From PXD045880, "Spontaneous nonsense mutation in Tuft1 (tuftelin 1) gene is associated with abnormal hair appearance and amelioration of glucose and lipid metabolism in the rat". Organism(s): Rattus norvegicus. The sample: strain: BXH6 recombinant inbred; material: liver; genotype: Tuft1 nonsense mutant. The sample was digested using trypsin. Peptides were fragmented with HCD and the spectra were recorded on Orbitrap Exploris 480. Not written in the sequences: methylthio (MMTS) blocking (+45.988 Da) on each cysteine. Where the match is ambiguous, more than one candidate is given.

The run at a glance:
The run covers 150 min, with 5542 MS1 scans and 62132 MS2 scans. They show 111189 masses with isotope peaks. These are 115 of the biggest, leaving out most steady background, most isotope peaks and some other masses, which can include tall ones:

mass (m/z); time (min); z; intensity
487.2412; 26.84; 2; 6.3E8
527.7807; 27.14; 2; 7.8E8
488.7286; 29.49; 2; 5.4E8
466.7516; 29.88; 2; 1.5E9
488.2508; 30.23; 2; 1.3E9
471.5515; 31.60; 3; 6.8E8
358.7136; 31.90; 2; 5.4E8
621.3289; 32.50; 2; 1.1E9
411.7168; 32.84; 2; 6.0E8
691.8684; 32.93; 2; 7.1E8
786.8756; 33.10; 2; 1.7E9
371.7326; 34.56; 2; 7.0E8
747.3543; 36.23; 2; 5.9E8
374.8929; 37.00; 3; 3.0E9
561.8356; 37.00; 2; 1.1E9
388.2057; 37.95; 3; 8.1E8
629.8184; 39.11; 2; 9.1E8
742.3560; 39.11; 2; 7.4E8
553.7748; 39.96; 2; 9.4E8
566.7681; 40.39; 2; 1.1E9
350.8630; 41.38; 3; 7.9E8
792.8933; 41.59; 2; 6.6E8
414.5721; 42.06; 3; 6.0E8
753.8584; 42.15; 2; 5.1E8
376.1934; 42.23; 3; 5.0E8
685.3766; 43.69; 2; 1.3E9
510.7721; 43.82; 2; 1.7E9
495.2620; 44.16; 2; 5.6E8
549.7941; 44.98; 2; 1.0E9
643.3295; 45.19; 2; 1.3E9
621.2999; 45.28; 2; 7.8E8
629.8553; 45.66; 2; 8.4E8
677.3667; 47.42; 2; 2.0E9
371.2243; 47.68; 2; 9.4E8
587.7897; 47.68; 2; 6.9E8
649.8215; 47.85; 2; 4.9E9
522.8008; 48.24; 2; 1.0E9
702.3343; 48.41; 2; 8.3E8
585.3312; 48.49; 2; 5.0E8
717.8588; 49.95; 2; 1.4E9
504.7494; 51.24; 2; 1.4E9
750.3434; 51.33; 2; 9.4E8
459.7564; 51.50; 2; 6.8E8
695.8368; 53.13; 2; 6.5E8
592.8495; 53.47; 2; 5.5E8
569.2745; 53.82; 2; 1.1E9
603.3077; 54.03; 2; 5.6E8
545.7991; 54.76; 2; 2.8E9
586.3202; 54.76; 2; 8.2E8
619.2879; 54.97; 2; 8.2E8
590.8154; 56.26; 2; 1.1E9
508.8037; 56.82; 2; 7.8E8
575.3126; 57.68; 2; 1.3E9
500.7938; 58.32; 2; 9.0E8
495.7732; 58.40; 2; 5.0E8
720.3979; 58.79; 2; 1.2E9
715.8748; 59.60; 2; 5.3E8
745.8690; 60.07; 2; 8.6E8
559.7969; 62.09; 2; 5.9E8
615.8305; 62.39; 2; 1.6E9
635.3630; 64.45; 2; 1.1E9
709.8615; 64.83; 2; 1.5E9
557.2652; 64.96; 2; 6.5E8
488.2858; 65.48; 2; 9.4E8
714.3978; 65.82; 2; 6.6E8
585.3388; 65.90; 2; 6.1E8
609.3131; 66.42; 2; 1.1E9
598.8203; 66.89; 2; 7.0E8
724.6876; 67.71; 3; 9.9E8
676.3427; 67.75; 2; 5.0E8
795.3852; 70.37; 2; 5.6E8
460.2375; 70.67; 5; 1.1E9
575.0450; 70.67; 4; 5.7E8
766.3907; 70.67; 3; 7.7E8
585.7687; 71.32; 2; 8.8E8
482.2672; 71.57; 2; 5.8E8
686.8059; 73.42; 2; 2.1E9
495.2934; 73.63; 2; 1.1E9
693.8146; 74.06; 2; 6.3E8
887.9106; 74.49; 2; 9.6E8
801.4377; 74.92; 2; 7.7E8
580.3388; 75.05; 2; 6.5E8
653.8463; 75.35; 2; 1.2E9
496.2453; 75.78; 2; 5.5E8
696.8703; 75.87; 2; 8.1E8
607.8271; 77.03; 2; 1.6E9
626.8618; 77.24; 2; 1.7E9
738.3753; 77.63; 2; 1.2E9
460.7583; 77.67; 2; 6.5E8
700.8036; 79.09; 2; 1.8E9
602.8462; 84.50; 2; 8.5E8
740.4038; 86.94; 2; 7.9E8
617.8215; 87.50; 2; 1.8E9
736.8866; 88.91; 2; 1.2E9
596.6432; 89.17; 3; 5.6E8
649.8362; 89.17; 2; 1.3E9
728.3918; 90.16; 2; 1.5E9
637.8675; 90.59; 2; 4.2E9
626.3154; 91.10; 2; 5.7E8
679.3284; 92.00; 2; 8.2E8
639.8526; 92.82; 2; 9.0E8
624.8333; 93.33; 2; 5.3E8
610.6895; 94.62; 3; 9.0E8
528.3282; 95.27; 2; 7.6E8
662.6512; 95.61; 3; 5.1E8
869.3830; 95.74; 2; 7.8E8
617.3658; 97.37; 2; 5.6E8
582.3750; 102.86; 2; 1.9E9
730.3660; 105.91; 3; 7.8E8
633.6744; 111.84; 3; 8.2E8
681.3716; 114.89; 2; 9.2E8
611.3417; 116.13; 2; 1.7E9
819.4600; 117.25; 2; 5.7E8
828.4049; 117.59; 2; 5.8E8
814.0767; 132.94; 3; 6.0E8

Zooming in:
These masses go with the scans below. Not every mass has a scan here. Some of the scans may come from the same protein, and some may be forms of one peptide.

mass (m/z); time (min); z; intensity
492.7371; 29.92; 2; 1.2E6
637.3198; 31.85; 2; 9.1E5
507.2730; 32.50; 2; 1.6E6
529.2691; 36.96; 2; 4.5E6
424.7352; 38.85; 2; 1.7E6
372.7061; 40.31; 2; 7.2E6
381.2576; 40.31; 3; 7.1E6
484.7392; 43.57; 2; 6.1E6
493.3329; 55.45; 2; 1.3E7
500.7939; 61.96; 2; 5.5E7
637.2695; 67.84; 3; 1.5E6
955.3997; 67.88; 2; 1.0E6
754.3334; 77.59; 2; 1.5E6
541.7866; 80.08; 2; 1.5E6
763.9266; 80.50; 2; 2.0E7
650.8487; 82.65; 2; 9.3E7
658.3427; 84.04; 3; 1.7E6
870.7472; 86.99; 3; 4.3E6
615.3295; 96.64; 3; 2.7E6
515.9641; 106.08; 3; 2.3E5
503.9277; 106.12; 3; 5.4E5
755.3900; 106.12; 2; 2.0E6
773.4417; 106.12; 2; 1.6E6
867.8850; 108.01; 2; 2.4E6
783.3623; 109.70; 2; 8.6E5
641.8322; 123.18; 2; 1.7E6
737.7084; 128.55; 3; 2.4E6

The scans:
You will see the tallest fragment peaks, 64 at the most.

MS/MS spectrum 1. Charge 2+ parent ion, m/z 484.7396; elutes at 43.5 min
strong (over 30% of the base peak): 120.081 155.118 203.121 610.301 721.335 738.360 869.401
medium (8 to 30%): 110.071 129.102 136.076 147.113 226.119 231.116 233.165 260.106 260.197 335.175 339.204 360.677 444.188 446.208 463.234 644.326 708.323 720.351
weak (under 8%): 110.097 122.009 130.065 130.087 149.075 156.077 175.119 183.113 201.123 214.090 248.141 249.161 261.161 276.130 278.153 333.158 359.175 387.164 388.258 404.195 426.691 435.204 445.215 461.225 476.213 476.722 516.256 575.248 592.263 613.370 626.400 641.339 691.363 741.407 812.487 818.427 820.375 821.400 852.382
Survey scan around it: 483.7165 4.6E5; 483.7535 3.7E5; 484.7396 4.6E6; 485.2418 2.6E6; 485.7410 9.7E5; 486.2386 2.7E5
Assignment: VMQFQGMK (99%)
Interpreted peaks:
- immonium F, 120.081
- y(1)-18, 129.102
- y(1)-17, 130.087
- y(1), 147.113
- a(2), 203.121
- b(2), 231.116
- MQ internal, 260.106
- y(2), 278.153
- FQG internal, 333.158
- y(3), 335.175
- b(3), 359.175
- QFQ internal, 404.195
- y(7)-17^2, 426.691
- y(7)^2, 435.204
- y(4)-17, 446.208
- y(4), 463.234
- y(5), 610.301
- y(6)-17, 721.335
- y(6), 738.360
- y(7)-17, 852.382
- y(7), 869.401

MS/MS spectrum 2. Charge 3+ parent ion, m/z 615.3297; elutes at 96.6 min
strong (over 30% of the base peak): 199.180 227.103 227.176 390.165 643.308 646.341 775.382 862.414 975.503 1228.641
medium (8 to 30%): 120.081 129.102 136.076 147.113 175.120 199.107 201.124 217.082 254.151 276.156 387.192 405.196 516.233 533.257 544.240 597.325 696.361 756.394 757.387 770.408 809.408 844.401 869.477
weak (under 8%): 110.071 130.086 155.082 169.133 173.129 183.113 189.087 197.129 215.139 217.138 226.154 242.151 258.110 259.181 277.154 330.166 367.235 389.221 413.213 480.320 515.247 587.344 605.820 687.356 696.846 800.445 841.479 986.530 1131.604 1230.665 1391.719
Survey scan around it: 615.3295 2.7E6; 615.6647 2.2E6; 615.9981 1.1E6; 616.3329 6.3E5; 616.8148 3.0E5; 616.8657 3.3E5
Assignment: LLPEYPGVLSEIQEEK (99%)
Interpreted peaks:
- y(1)-18, 129.102
- y(1)-17, 130.086
- immonium Y, 136.076
- y(1), 147.113
- PG internal, 155.082
- LS-28 internal, 173.129
- LS-18 internal, 183.113
- SE-28 internal, 189.087
- PE-28 internal, 199.107
- a(2), 199.180
- LS internal, 201.124
- SE internal, 217.082
- PE internal, 227.103
- b(2), 227.176
- IQ internal, 242.151
- PGV internal, 254.151
- QE internal, 258.110
- y(2), 276.156
- LSE internal, 330.166
- PGVL internal, 367.235
- y(3)-18, 387.192
- PEY internal, 390.165
- y(3), 405.196
- y(4)-18, 515.247
- y(4)-17, 516.233
- y(4), 533.257
- PEYPG internal, 544.240
- y(11)-18^2, 605.820
- PEYPGV internal, 643.308
- y(5), 646.341
- y(12)-18^2, 687.356
- y(12)^2, 696.361
- b(7), 770.408
- y(6), 775.382
- y(14)^2, 809.408
- a(8), 841.479
- y(7)-18, 844.401
- y(7), 862.414
- b(8), 869.477
- y(8), 975.503
- y(11), 1228.641
- y(12), 1391.719

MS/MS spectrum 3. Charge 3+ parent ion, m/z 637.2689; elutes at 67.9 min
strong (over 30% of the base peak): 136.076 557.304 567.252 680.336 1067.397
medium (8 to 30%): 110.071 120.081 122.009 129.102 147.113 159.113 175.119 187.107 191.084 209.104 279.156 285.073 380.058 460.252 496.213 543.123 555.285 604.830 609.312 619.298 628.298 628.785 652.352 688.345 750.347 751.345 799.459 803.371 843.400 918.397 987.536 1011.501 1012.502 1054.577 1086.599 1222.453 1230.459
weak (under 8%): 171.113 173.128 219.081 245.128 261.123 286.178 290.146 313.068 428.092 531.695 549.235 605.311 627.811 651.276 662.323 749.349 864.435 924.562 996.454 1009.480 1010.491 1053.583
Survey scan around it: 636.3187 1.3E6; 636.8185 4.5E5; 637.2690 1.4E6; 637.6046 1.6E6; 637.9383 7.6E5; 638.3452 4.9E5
Assignment: HATGEAIYCDDMPAVDR (99%)
Interpreted peaks:
- immonium H, 110.071
- immonium Y, 136.076
- AV internal, 171.113
- y(1), 175.119
- b(2), 209.104
- y(5)^2, 279.156
- YC-28 internal, 285.073
- y(2), 290.146
- YC internal, 313.068
- CDD internal, 380.058
- YCD internal, 428.092
- y(4), 460.252
- b(5), 496.213
- YCDD internal, 543.123
- y(5), 557.304
- b(6), 567.252
- b(7)-18, 662.323
- b(7), 680.336
- y(6), 688.345
- y(7), 803.371
- b(8), 843.400
- y(8), 918.397
- y(9), 1067.397
- b(11), 1222.453
- y(10), 1230.459

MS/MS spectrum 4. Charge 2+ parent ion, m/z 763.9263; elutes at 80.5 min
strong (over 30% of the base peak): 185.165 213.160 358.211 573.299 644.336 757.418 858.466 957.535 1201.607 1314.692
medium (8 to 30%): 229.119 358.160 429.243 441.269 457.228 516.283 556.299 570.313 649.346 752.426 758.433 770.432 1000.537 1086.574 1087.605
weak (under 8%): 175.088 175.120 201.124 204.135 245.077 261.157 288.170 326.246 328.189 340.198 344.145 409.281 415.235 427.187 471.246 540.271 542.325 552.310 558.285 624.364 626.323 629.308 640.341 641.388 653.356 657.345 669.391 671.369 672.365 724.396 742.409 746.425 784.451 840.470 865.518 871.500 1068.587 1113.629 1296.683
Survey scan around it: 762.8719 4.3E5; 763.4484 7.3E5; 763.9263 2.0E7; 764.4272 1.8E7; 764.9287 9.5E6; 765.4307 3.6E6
Assignment: LVLDEVTLAGSAPGGK (99%)
Interpreted peaks:
- a(2), 185.165
- VT internal, 201.124
- y(2), 204.135
- b(2), 213.160
- LD internal, 229.119
- DE internal, 245.077
- y(3), 261.157
- b(3), 326.246
- VLD internal, 328.189
- y(4)-18, 340.198
- DEV internal, 344.145
- LDE internal, 358.160
- y(4), 358.211
- y(5), 429.243
- b(4), 441.269
- VLDE internal, 457.228
- y(6), 516.283
- b(5)-18, 552.310
- b(5), 570.313
- y(7), 573.299
- y(8)-18, 626.323
- a(6), 641.388
- y(8), 644.336
- y(14)-17^2, 649.346
- b(6), 669.391
- b(7)-18, 752.426
- y(9), 757.418
- b(7), 770.432
- y(10)-18, 840.470
- y(10), 858.466
- b(8)-18, 865.518
- y(11), 957.535
- y(12)-18, 1068.587
- y(12), 1086.574
- y(13), 1201.607
- y(14)-18, 1296.683
- y(14), 1314.692

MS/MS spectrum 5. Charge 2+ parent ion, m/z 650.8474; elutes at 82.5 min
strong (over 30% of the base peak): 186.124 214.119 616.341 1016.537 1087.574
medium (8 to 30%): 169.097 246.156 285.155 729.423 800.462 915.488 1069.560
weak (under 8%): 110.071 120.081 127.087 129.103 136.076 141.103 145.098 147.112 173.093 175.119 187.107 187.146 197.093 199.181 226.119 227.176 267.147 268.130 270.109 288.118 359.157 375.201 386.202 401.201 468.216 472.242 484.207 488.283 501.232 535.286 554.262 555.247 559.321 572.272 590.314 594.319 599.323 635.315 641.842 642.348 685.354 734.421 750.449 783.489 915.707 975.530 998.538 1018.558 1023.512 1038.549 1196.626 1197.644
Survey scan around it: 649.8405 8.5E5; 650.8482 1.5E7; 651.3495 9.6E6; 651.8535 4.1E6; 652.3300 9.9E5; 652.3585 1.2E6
Assignment: NVATDALGALEAR (99%)
Interpreted peaks:
- AT-28 internal, 145.098
- AT internal, 173.093
- y(1), 175.119
- a(2), 186.124
- b(2)-17, 197.093
- b(2), 214.119
- y(2), 246.156
- b(3)-18, 267.147
- b(3)-17, 268.130
- ATD-18 internal, 270.109
- b(3), 285.155
- ATD internal, 288.118
- ATDA internal, 359.157
- y(3), 375.201
- b(4), 386.202
- TDAL internal, 401.201
- b(5)-17, 484.207
- y(4), 488.283
- b(5), 501.232
- y(11)-18^2, 535.286
- b(6)-18, 554.262
- b(6)-17, 555.247
- y(5), 559.321
- b(6), 572.272
- y(6), 616.341
- precursor-18^2, 641.842
- precursor-18^2 M+1, 642.348
- b(7), 685.354
- y(7), 729.423
- y(8), 800.462
- y(9), 915.488
- y(10), 1016.537
- y(11)-18, 1069.560
- y(11), 1087.574

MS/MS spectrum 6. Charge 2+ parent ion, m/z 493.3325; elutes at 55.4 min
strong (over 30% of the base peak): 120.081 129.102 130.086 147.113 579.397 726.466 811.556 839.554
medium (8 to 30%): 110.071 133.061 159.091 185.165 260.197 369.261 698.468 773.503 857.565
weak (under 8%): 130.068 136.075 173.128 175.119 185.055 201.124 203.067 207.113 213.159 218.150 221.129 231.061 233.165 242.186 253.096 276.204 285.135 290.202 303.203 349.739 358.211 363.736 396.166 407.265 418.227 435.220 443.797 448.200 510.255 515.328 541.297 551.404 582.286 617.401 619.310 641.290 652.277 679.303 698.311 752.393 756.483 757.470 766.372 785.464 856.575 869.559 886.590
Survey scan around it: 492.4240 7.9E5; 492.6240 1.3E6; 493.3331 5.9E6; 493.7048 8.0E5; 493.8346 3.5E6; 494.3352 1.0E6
Assignment: VIRPLFLK (65%); else VIRPIFLK (35%)
These differ only by I and L, which have the same mass.
Interpreted peaks (top candidate):
- immonium F, 120.081
- y(1)-18, 129.102
- y(1)-17, 130.086
- y(1), 147.113
- a(2), 185.165
- b(2), 213.159
- y(2)-18, 242.186
- y(2), 260.197
- b(5)^2, 290.202
- PLF internal, 358.211
- b(6)^2, 363.736
- b(3), 369.261
- y(3), 407.265
- y(7)^2, 443.797
- a(5), 551.404
- b(5), 579.397
- y(5), 617.401
- a(6), 698.468
- b(6), 726.466
- y(6)-17, 756.483
- y(6), 773.503
- a(7), 811.556
- b(7), 839.554
- y(7)-17, 869.559
- y(7), 886.590

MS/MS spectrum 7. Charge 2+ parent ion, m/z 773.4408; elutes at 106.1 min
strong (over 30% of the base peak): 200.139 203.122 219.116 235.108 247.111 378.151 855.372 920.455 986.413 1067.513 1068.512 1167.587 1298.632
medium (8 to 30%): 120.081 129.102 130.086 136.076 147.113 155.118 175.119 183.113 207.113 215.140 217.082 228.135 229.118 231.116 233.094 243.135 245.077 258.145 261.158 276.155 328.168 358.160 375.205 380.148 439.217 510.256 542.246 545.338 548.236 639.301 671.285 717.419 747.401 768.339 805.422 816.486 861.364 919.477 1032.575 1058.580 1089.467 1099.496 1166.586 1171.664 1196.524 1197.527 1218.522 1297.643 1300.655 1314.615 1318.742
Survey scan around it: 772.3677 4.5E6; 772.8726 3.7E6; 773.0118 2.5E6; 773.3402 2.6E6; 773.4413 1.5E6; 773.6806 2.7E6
Assignment: NIFLNQVLTEINK (99%)
Interpreted peaks:
- immonium F, 120.081
- y(1)-18, 129.102
- y(1)-17, 130.086
- y(1), 147.113
- a(2), 200.139
- b(2), 228.135
- y(2), 261.158
- b(3), 375.205
- y(6), 717.419
- y(7), 816.486
- y(9), 1058.580
- y(10), 1171.664
- y(11), 1318.742
Another precursor seems to contribute: MVM(+15.99)VFDMEGLSLR (2+, m/z 772.37): y(1) 175.119, b(2) 231.116, b(3) 378.151, y(7) 805.422, y(8) 920.455, y(10) 1166.586

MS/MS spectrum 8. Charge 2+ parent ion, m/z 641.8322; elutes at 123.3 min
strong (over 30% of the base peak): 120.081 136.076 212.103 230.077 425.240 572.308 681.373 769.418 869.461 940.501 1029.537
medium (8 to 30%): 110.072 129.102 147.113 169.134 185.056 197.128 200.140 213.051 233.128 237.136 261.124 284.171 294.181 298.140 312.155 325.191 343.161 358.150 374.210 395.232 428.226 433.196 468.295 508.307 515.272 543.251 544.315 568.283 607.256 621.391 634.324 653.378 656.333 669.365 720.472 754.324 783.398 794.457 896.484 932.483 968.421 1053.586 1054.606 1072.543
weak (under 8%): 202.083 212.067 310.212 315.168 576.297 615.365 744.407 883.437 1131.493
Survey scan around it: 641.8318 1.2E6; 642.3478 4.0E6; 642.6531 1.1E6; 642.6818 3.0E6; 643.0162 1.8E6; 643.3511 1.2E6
Assignment: DNIACVILTFK (99%)
Interpreted peaks:
- immonium F, 120.081
- y(1)-18, 129.102
- y(1), 147.113
- a(2), 202.083
- b(2)-18, 212.067
- b(2)-17, 213.051
- b(2), 230.077
- y(2), 294.181
- a(3), 315.168
- b(3), 343.161
- y(3), 395.232
- IACV internal, 433.196
- y(4), 508.307
- y(5), 621.391
- y(6), 720.472
- y(7), 869.461
- y(8), 940.501
- y(9), 1053.586

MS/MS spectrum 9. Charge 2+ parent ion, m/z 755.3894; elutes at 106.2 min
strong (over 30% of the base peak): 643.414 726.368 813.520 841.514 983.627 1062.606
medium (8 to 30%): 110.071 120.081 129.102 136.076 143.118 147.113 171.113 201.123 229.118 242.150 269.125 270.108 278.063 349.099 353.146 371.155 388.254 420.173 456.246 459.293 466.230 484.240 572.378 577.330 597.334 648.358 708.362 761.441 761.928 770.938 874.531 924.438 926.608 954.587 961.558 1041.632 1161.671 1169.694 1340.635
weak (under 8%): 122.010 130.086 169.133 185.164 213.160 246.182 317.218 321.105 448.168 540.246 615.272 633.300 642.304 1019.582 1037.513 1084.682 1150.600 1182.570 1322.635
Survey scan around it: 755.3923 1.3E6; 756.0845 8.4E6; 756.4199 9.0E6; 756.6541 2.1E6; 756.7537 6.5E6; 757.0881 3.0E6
Assignment: AGCAVTSLLASELTK (99%)
Interpreted peaks:
- y(1)-18, 129.102
- y(1)-17, 130.086
- y(1), 147.113
- b(3), 278.063
- a(4), 321.105
- b(4), 349.099
- a(5), 420.173
- b(5), 448.168
- y(6), 648.358
- y(7), 761.441
- y(8), 874.531
- y(9), 961.558
- y(10), 1062.606
- y(11), 1161.671

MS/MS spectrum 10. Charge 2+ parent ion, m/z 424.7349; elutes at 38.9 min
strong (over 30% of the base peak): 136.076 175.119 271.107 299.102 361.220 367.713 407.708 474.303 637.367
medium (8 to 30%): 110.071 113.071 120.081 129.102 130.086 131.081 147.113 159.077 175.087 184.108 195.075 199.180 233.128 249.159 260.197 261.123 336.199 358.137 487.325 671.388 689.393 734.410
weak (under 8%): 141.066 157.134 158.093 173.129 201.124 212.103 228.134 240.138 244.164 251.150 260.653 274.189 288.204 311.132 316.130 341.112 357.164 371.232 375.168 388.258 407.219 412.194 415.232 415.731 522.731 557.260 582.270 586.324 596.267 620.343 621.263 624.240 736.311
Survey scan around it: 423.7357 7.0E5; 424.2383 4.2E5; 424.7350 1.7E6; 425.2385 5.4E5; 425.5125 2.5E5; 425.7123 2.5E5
Assignment: NPYLSVR (99%)
Interpreted peaks:
- immonium Y, 136.076
- y(1)-17, 158.093
- LS-28 internal, 173.129
- y(1), 175.119
- a(2), 184.108
- b(2)-17, 195.075
- LS internal, 201.124
- b(2), 212.103
- PY-28 internal, 233.128
- PY internal, 261.123
- y(2), 274.189
- b(3)-17, 358.137
- y(3), 361.220
- y(6)^2, 367.713
- b(3), 375.168
- precursor-18^2, 415.731
- y(4), 474.303
- y(5)-17, 620.343
- y(5), 637.367

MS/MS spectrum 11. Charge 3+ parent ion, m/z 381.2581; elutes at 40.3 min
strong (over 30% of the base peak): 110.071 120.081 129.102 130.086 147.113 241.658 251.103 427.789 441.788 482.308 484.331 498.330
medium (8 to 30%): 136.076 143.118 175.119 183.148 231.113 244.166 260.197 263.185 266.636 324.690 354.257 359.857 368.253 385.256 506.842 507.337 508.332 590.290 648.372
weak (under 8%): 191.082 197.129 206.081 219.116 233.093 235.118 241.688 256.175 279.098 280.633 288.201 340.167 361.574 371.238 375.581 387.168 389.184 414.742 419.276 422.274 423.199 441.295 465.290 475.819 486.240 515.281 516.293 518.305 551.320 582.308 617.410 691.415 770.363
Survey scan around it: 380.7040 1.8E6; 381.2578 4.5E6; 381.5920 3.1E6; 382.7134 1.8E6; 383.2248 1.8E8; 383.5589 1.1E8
Assignment: RVIRPLFLK (65%); else RVIRPIFLK (35%)
These differ only by I and L, which have the same mass.
Interpreted peaks (top candidate):
- b(2)-17^2, 120.081
- y(1)-18, 129.102
- y(1)-17, 130.086
- y(1), 147.113
- b(2), 256.175
- y(2), 260.197
- b(4)^2, 263.185
- b(6)^2, 368.253
- precursor-17^3, 375.581
- b(7)^2, 441.788
- b(8)^2, 498.330
- b(4)-17, 508.332

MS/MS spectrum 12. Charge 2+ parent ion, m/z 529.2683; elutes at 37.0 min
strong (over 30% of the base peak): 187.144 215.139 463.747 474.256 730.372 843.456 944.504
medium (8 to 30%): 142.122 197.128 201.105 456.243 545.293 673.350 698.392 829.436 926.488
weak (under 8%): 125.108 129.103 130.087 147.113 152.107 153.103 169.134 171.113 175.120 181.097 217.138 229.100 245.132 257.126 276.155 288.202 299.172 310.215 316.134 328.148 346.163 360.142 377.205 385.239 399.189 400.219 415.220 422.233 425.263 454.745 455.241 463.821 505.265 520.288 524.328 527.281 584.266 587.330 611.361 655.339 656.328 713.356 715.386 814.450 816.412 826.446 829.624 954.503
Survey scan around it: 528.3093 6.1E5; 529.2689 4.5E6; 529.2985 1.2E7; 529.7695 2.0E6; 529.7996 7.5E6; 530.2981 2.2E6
Assignment: MPMSSVHLR (99%)
Interpreted peaks:
- y(1), 175.120
- a(2), 201.105
- b(2), 229.100
- y(2), 288.202
- PMS internal, 316.134
- b(3), 360.142
- y(7)^2, 415.220
- y(3), 425.263
- y(8)-18^2, 454.745
- y(8)-17^2, 455.241
- y(8)^2, 463.747
- y(4), 524.328
- y(5), 611.361
- y(6), 698.392
- y(7), 829.436
- y(8), 926.488
Another precursor seems to contribute: ITIGQAPTEK (2+, m/z 529.30): y(1) 147.113, b(2) 215.139, y(2) 276.155, y(3) 377.205, y(4) 474.256, y(5) 545.293, y(6) 673.350, y(7) 730.372, y(8) 843.456, y(9) 944.504

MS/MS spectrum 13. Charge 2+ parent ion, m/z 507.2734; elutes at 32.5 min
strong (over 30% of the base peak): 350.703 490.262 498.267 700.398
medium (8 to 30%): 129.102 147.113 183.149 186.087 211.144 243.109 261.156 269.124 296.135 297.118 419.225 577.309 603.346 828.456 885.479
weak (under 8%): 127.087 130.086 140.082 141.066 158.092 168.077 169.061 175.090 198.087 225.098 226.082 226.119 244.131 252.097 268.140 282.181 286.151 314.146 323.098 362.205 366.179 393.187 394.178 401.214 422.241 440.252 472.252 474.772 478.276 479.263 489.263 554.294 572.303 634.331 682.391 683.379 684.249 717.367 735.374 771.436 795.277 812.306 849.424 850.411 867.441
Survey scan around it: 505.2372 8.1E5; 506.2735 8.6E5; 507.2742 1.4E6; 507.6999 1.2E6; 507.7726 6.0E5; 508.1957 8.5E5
Assignment: QNALTQNPK (85%)
Interpreted peaks:
- y(1)-18, 129.102
- y(1)-17, 130.086
- y(1), 147.113
- NA-28 internal, 158.092
- NA internal, 186.087
- b(2)-18, 225.098
- b(2)-17, 226.082
- b(2), 243.109
- a(3), 286.151
- b(3)-18, 296.135
- b(3)-17, 297.118
- b(3), 314.146
- y(6)^2, 350.703
- precursor-18^2, 498.267
- y(6)-18, 682.391
- y(6), 700.398
- y(7), 771.436
- b(8)-18, 849.424
- b(8)-17, 850.411
- y(8), 885.479

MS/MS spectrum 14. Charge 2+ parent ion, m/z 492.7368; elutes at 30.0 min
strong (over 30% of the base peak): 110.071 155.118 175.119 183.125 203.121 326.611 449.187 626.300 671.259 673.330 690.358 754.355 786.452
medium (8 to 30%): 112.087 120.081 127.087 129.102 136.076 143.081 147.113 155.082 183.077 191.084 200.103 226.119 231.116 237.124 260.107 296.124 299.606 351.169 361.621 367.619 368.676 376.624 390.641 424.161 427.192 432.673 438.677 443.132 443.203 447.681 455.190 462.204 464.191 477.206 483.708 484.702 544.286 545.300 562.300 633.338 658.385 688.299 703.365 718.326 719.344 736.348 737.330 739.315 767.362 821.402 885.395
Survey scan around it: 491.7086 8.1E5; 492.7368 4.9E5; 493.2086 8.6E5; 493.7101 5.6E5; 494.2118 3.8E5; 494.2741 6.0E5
Compared with scan 1, the neutral mass is about 15.99 Da heavier. The peaks in common include that scan's b(2) and y(1). Moved by the same mass, divided by the ion's charge: that scan's y(3) to 351.169, y(5) to 626.300, y(6) to 754.355, y(7) to 885.395, y(7)^2 to 443.203.
Assignment: VMQFQGM(+15.99)K (99%)
Interpreted peaks:
- immonium F, 120.081
- y(1)-18, 129.102
- y(1), 147.113
- a(2), 203.121
- b(2), 231.116
- y(3), 351.169
- y(7)^2, 443.203
- y(4)-17, 462.204
- y(5)-64, 562.300
- y(5), 626.300
- y(6)-64, 690.358
- y(6)-17, 737.330
- y(6), 754.355
- y(7)-64, 821.402
- y(7), 885.395

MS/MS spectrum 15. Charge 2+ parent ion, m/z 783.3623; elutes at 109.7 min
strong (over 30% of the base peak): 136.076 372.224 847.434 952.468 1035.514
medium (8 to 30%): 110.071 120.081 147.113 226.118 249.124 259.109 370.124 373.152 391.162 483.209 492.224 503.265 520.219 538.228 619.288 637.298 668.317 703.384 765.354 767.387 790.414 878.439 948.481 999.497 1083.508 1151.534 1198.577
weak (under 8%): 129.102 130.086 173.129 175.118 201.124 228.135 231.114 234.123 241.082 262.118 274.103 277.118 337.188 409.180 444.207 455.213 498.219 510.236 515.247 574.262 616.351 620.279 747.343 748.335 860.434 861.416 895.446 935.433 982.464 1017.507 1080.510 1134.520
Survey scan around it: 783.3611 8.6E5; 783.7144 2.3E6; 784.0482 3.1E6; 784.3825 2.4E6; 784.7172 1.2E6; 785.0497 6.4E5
Assignment: (-17.03)-QEELMGQVNTFMR (99%)
Interpreted peaks:
- immonium F, 120.081
- y(1), 175.118
- b(2), 241.082
- b(3), 370.124
- a(4), 455.213
- b(4), 483.209
- y(5), 668.317
- y(6), 767.387
- y(7), 895.446
- y(8)-17, 935.433
- y(8), 952.468
- y(9), 1083.508

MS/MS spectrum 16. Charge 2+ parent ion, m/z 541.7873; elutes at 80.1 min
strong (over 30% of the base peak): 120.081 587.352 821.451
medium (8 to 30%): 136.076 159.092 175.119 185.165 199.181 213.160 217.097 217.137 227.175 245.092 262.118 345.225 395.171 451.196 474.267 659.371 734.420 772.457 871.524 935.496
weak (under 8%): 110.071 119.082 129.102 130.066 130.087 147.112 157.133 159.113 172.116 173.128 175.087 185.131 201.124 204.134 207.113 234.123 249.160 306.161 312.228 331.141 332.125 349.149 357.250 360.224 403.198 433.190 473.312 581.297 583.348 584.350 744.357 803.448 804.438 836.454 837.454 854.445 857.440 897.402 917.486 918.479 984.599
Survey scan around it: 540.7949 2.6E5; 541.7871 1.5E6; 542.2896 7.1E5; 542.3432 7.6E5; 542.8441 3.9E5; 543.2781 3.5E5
Assignment: FNSFLEGLR (99%)
Interpreted peaks:
- immonium F, 120.081
- y(1), 175.119
- a(2), 234.123
- b(2)-17, 245.092
- b(2), 262.118
- b(3)-18, 331.141
- b(3)-17, 332.125
- y(3), 345.225
- b(3), 349.149
- y(4), 474.267
- y(5), 587.352
- y(6), 734.420
- y(7)-18, 803.448
- y(7), 821.451
- y(8)-18, 917.486
- y(8), 935.496

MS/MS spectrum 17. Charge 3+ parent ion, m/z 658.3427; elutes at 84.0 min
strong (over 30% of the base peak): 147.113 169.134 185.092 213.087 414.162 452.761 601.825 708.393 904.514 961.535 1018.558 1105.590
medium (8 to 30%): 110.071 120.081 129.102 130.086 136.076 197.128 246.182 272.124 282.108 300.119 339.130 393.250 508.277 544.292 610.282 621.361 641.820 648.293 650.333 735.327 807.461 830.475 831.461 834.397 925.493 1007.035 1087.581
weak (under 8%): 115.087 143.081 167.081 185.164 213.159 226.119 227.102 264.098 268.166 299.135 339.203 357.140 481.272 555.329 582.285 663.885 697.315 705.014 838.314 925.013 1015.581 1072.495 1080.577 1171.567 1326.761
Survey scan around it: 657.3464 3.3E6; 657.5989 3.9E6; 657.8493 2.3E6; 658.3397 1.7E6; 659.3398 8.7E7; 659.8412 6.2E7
Assignment: VLAPQISFGPEVSSEEQR (60%)
Interpreted peaks:
- immonium F, 120.081
- a(2), 185.164
- b(2), 213.159
- y(5), 648.293
- y(6), 735.327
- y(7), 834.397
Another precursor seems to contribute: DPSGGPVSLDFVK (2+, m/z 659.34): y(1) 147.113, b(2) 213.087, y(2) 246.182, b(3) 300.119, b(4) 357.140, y(3) 393.250, b(5) 414.162, y(4) 508.277, b(7) 610.282, y(5) 621.361, b(8) 697.315, y(6) 708.393, y(7) 807.461, y(8) 904.514, y(9) 961.535, y(10) 1018.558, b(11) 1072.495, y(11) 1105.590, b(12) 1171.567

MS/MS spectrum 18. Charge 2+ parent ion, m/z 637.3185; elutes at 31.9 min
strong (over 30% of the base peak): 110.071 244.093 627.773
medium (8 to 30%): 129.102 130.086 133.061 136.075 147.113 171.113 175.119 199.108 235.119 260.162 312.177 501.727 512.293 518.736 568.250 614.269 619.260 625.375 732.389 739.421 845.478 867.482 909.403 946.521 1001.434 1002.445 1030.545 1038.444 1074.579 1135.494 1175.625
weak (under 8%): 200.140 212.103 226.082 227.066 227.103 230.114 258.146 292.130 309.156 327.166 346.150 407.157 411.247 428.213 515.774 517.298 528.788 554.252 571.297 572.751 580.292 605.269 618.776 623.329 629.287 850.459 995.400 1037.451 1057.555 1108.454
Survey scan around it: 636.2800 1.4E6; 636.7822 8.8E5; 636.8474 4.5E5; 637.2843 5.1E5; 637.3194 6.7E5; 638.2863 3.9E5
Assignment: DQYQNITVHR (99%)
Interpreted peaks:
- immonium H, 110.071
- immonium Y, 136.075
- y(1), 175.119
- b(2)-18, 226.082
- b(2)-17, 227.066
- b(2), 244.093
- y(2), 312.177
- b(3), 407.157
- y(3), 411.247
- y(4), 512.293
- y(8)^2, 515.774
- y(9)-17^2, 571.297
- y(5), 625.375
- y(6), 739.421
- y(7)-17, 850.459
- y(7), 867.482
- y(8), 1030.545

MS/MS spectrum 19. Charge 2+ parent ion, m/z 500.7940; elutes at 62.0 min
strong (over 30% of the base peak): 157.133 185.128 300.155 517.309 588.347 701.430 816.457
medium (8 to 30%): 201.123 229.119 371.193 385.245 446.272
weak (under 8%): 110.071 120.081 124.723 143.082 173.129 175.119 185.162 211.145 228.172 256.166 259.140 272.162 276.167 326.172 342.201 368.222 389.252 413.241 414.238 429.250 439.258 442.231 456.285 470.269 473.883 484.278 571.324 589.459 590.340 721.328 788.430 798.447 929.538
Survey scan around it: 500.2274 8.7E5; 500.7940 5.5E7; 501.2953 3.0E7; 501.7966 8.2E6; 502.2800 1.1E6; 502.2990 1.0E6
Assignment: ALDIAAGITR (99%)
Interpreted peaks:
- AA internal, 143.082
- a(2), 157.133
- y(1), 175.119
- b(2), 185.128
- LD-28 internal, 201.123
- LD internal, 229.119
- IAA internal, 256.166
- y(2)-17, 259.140
- a(3), 272.162
- y(2), 276.167
- b(3), 300.155
- LDI internal, 342.201
- DIAA internal, 371.193
- a(4), 385.245
- y(3), 389.252
- b(4), 413.241
- y(4)-17, 429.250
- y(4), 446.272
- b(5), 484.278
- y(5), 517.309
- y(6)-17, 571.324
- y(6), 588.347
- y(7), 701.430
- y(8)-18, 798.447
- y(8), 816.457
- y(9), 929.538

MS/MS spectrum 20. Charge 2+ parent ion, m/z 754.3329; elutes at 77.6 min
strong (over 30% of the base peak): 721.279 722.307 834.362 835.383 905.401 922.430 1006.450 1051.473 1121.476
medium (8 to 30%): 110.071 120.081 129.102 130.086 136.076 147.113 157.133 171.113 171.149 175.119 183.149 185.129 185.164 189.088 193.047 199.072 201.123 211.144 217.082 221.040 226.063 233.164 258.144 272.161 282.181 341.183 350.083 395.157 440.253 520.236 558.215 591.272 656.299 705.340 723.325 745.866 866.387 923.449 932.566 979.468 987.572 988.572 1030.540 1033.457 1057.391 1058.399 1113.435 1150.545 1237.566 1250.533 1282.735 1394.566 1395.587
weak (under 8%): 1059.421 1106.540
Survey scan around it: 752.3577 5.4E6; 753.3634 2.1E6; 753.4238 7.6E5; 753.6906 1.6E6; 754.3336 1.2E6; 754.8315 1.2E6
Assignment: LGSEDTAIYYCAR (99%)
Interpreted peaks:
- immonium Y, 136.076
- b(2), 171.113
- y(1), 175.119
- b(3), 258.144
- y(3), 395.157
- y(4), 558.215
- y(5), 721.279
- y(6), 834.362
- y(7), 905.401
- y(8), 1006.450
- y(9), 1121.476
- y(10), 1250.533
- y(12), 1394.566

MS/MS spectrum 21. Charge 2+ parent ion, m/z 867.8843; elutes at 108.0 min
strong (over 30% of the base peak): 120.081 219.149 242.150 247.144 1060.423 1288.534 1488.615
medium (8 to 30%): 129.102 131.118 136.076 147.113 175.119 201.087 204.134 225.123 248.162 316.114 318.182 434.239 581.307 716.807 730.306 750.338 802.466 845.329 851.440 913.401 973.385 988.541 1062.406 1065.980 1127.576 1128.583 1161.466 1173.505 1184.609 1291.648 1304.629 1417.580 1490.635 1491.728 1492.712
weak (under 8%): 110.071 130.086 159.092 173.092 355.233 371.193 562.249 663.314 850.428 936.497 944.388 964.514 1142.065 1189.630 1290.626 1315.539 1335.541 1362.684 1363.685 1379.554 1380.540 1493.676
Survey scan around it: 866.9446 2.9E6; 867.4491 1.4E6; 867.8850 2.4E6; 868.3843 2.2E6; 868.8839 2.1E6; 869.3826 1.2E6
Assignment: FVAEDLSQDCFWTK (99%)
Interpreted peaks:
- immonium F, 120.081
- y(1)-18, 129.102
- y(1)-17, 130.086
- y(1), 147.113
- immonium W, 159.092
- AE-28 internal, 173.092
- AE internal, 201.087
- a(2), 219.149
- b(2), 247.144
- y(2), 248.162
- AED internal, 316.114
- b(3), 318.182
- y(3), 434.239
- b(5), 562.249
- y(4), 581.307
- y(5), 730.306
- y(6), 845.329
- y(7), 973.385
- y(8), 1060.423
- y(9), 1173.505
- y(10), 1288.534
- y(11), 1417.580
- y(12), 1488.615

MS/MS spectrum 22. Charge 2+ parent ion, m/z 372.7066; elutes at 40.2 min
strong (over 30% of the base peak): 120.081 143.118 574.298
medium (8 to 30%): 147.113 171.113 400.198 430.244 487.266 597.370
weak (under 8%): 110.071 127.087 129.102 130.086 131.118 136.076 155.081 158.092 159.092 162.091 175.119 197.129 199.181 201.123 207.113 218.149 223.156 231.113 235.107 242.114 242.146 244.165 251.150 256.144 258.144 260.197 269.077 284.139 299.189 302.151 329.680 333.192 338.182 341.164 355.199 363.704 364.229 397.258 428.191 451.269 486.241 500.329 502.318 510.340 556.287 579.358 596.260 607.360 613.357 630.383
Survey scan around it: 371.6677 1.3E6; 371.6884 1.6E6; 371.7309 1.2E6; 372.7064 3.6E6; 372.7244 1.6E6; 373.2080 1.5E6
Assignment: GISGPWK (98%)
Interpreted peaks:
- GP-28 internal, 127.087
- y(1)-18, 129.102
- y(1)-17, 130.086
- a(2), 143.118
- y(1), 147.113
- GP internal, 155.081
- immonium W, 159.092
- b(2), 171.113
- IS internal, 201.123
- SGP internal, 242.114
- PW-28 internal, 256.144
- b(3), 258.144
- PW internal, 284.139
- y(2), 333.192
- ISGP internal, 355.199
- precursor-18^2, 363.704
- SGPW internal, 428.191
- y(3), 430.244
- y(4), 487.266
- y(5)-18, 556.287
- y(5), 574.298

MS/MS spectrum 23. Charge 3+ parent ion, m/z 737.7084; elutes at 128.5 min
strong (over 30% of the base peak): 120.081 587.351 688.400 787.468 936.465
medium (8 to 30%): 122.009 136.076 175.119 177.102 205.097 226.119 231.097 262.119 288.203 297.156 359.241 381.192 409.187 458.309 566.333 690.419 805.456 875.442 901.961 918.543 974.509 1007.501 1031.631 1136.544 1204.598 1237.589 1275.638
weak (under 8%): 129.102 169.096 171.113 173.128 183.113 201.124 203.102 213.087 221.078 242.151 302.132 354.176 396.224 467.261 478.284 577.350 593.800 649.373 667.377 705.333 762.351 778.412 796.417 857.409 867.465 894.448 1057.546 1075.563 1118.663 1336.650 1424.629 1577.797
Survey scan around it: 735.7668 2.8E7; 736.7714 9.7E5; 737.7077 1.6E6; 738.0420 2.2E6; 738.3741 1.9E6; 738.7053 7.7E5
Assignment: GFGFPQAGLVTEACVTEVAIR (99%)
Interpreted peaks:
- immonium F, 120.081
- GL internal, 171.113
- VT-28 internal, 173.128
- y(1), 175.119
- a(2), 177.102
- VT-18 internal, 183.113
- VT internal, 201.124
- TE-28 internal, 203.102
- b(2), 205.097
- TE-18 internal, 213.087
- PQ internal, 226.119
- TE internal, 231.097
- AGL internal, 242.151
- b(3), 262.119
- y(2), 288.203
- PQA internal, 297.156
- TEA internal, 302.132
- PQAG internal, 354.176
- y(3), 359.241
- a(4), 381.192
- b(4), 409.187
- y(4), 458.309
- PQAGL internal, 467.261
- PQAGLV internal, 566.333
- y(5), 587.351
- y(6), 688.400
- b(7), 705.333
- b(8), 762.351
- y(7), 787.468
- b(9), 875.442
- y(17)^2, 901.961
- y(8), 936.465
- b(10), 974.509
- y(9), 1007.501
- b(11)-18, 1057.546
- b(11), 1075.563
- y(10), 1136.544
- b(12), 1204.598
- y(11), 1237.589
- b(13), 1275.638
- y(12), 1336.650
- b(14), 1424.629
- y(15), 1577.797

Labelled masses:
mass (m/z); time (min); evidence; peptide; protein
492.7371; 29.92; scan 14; VMQFQGM(+15.99)K; Lgmn
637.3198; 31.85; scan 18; DQYQNITVHR; Xrcc5
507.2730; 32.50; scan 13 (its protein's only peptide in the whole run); QNALTQNPK; Mdga1 (rests on one peptide)
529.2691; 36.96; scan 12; MPMSSVHLR; Aox1
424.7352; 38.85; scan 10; NPYLSVR; Mrps31
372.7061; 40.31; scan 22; GISGPWK; Aox1
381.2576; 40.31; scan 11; RVIRPLFLK (I or L uncertain); Reep6 (or a close relative)
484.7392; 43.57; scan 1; VMQFQGMK; Lgmn
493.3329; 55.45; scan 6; VIRPLFLK (I or L uncertain); Reep6 (or a close relative)
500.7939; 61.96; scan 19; ALDIAAGITR; Reep6
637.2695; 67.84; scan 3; HATGEAIYCDDMPAVDR; Aox1
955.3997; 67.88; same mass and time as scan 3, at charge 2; HATGEAIYCDDMPAVDR; Aox1
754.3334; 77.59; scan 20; LGSEDTAIYYCAR; Ig-like domain-containing protein (A0ABK0M4I6)
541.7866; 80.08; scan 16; FNSFLEGLR; Xrcc5
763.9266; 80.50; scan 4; LVLDEVTLAGSAPGGK; Aox1
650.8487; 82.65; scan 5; NVATDALGALEAR; Reep6
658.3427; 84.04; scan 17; VLAPQISFGPEVSSEEQR (uncertain); Nqo2, if the peptide is right
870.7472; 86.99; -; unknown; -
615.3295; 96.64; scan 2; LLPEYPGVLSEIQEEK; Dhfr
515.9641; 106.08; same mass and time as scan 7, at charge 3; NIFLNQVLTEINK; Exoc4
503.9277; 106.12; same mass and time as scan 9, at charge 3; AGCAVTSLLASELTK; Diaph1
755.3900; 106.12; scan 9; AGCAVTSLLASELTK; Diaph1
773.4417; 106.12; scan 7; NIFLNQVLTEINK; Exoc4
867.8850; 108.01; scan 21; FVAEDLSQDCFWTK; Diaph1
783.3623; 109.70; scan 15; (-17.03)-QEELMGQVNTFMR; Dguok
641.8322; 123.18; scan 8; DNIACVILTFK; G6pdx
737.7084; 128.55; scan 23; GFGFPQAGLVTEACVTEVAIR; Aox1

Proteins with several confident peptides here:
- Scans 3, 4, 12, 22 and 23: 5 peptides of Aldehyde oxidase 1 (Aox1, Q9Z0U5). These scans cover residues 495-510, 591-607, 917-937, 1060-1068 and 1290-1296 of its 1333 residues.
- Scans 5, 6, 11 and 19: 4 peptides of Receptor expression-enhancing protein 6 (Reep6, Q5XI60). These scans cover residues 16-28, 138-146 and 162-171 of its 211 residues. 2 of the peptides could also come from a close relative.
- Scans 9 and 21: 2 peptides of Protein diaphanous homolog 1 (Diaph1, F1M775). These scans cover residues 780-793 and 1218-1232 of its 1265 residues.
- Scans 16 and 18: 2 peptides of X-ray repair cross complementing 5 (Xrcc5, A0ABK0LB79). These scans cover residues 216-225 and 800-808 of its 876 residues.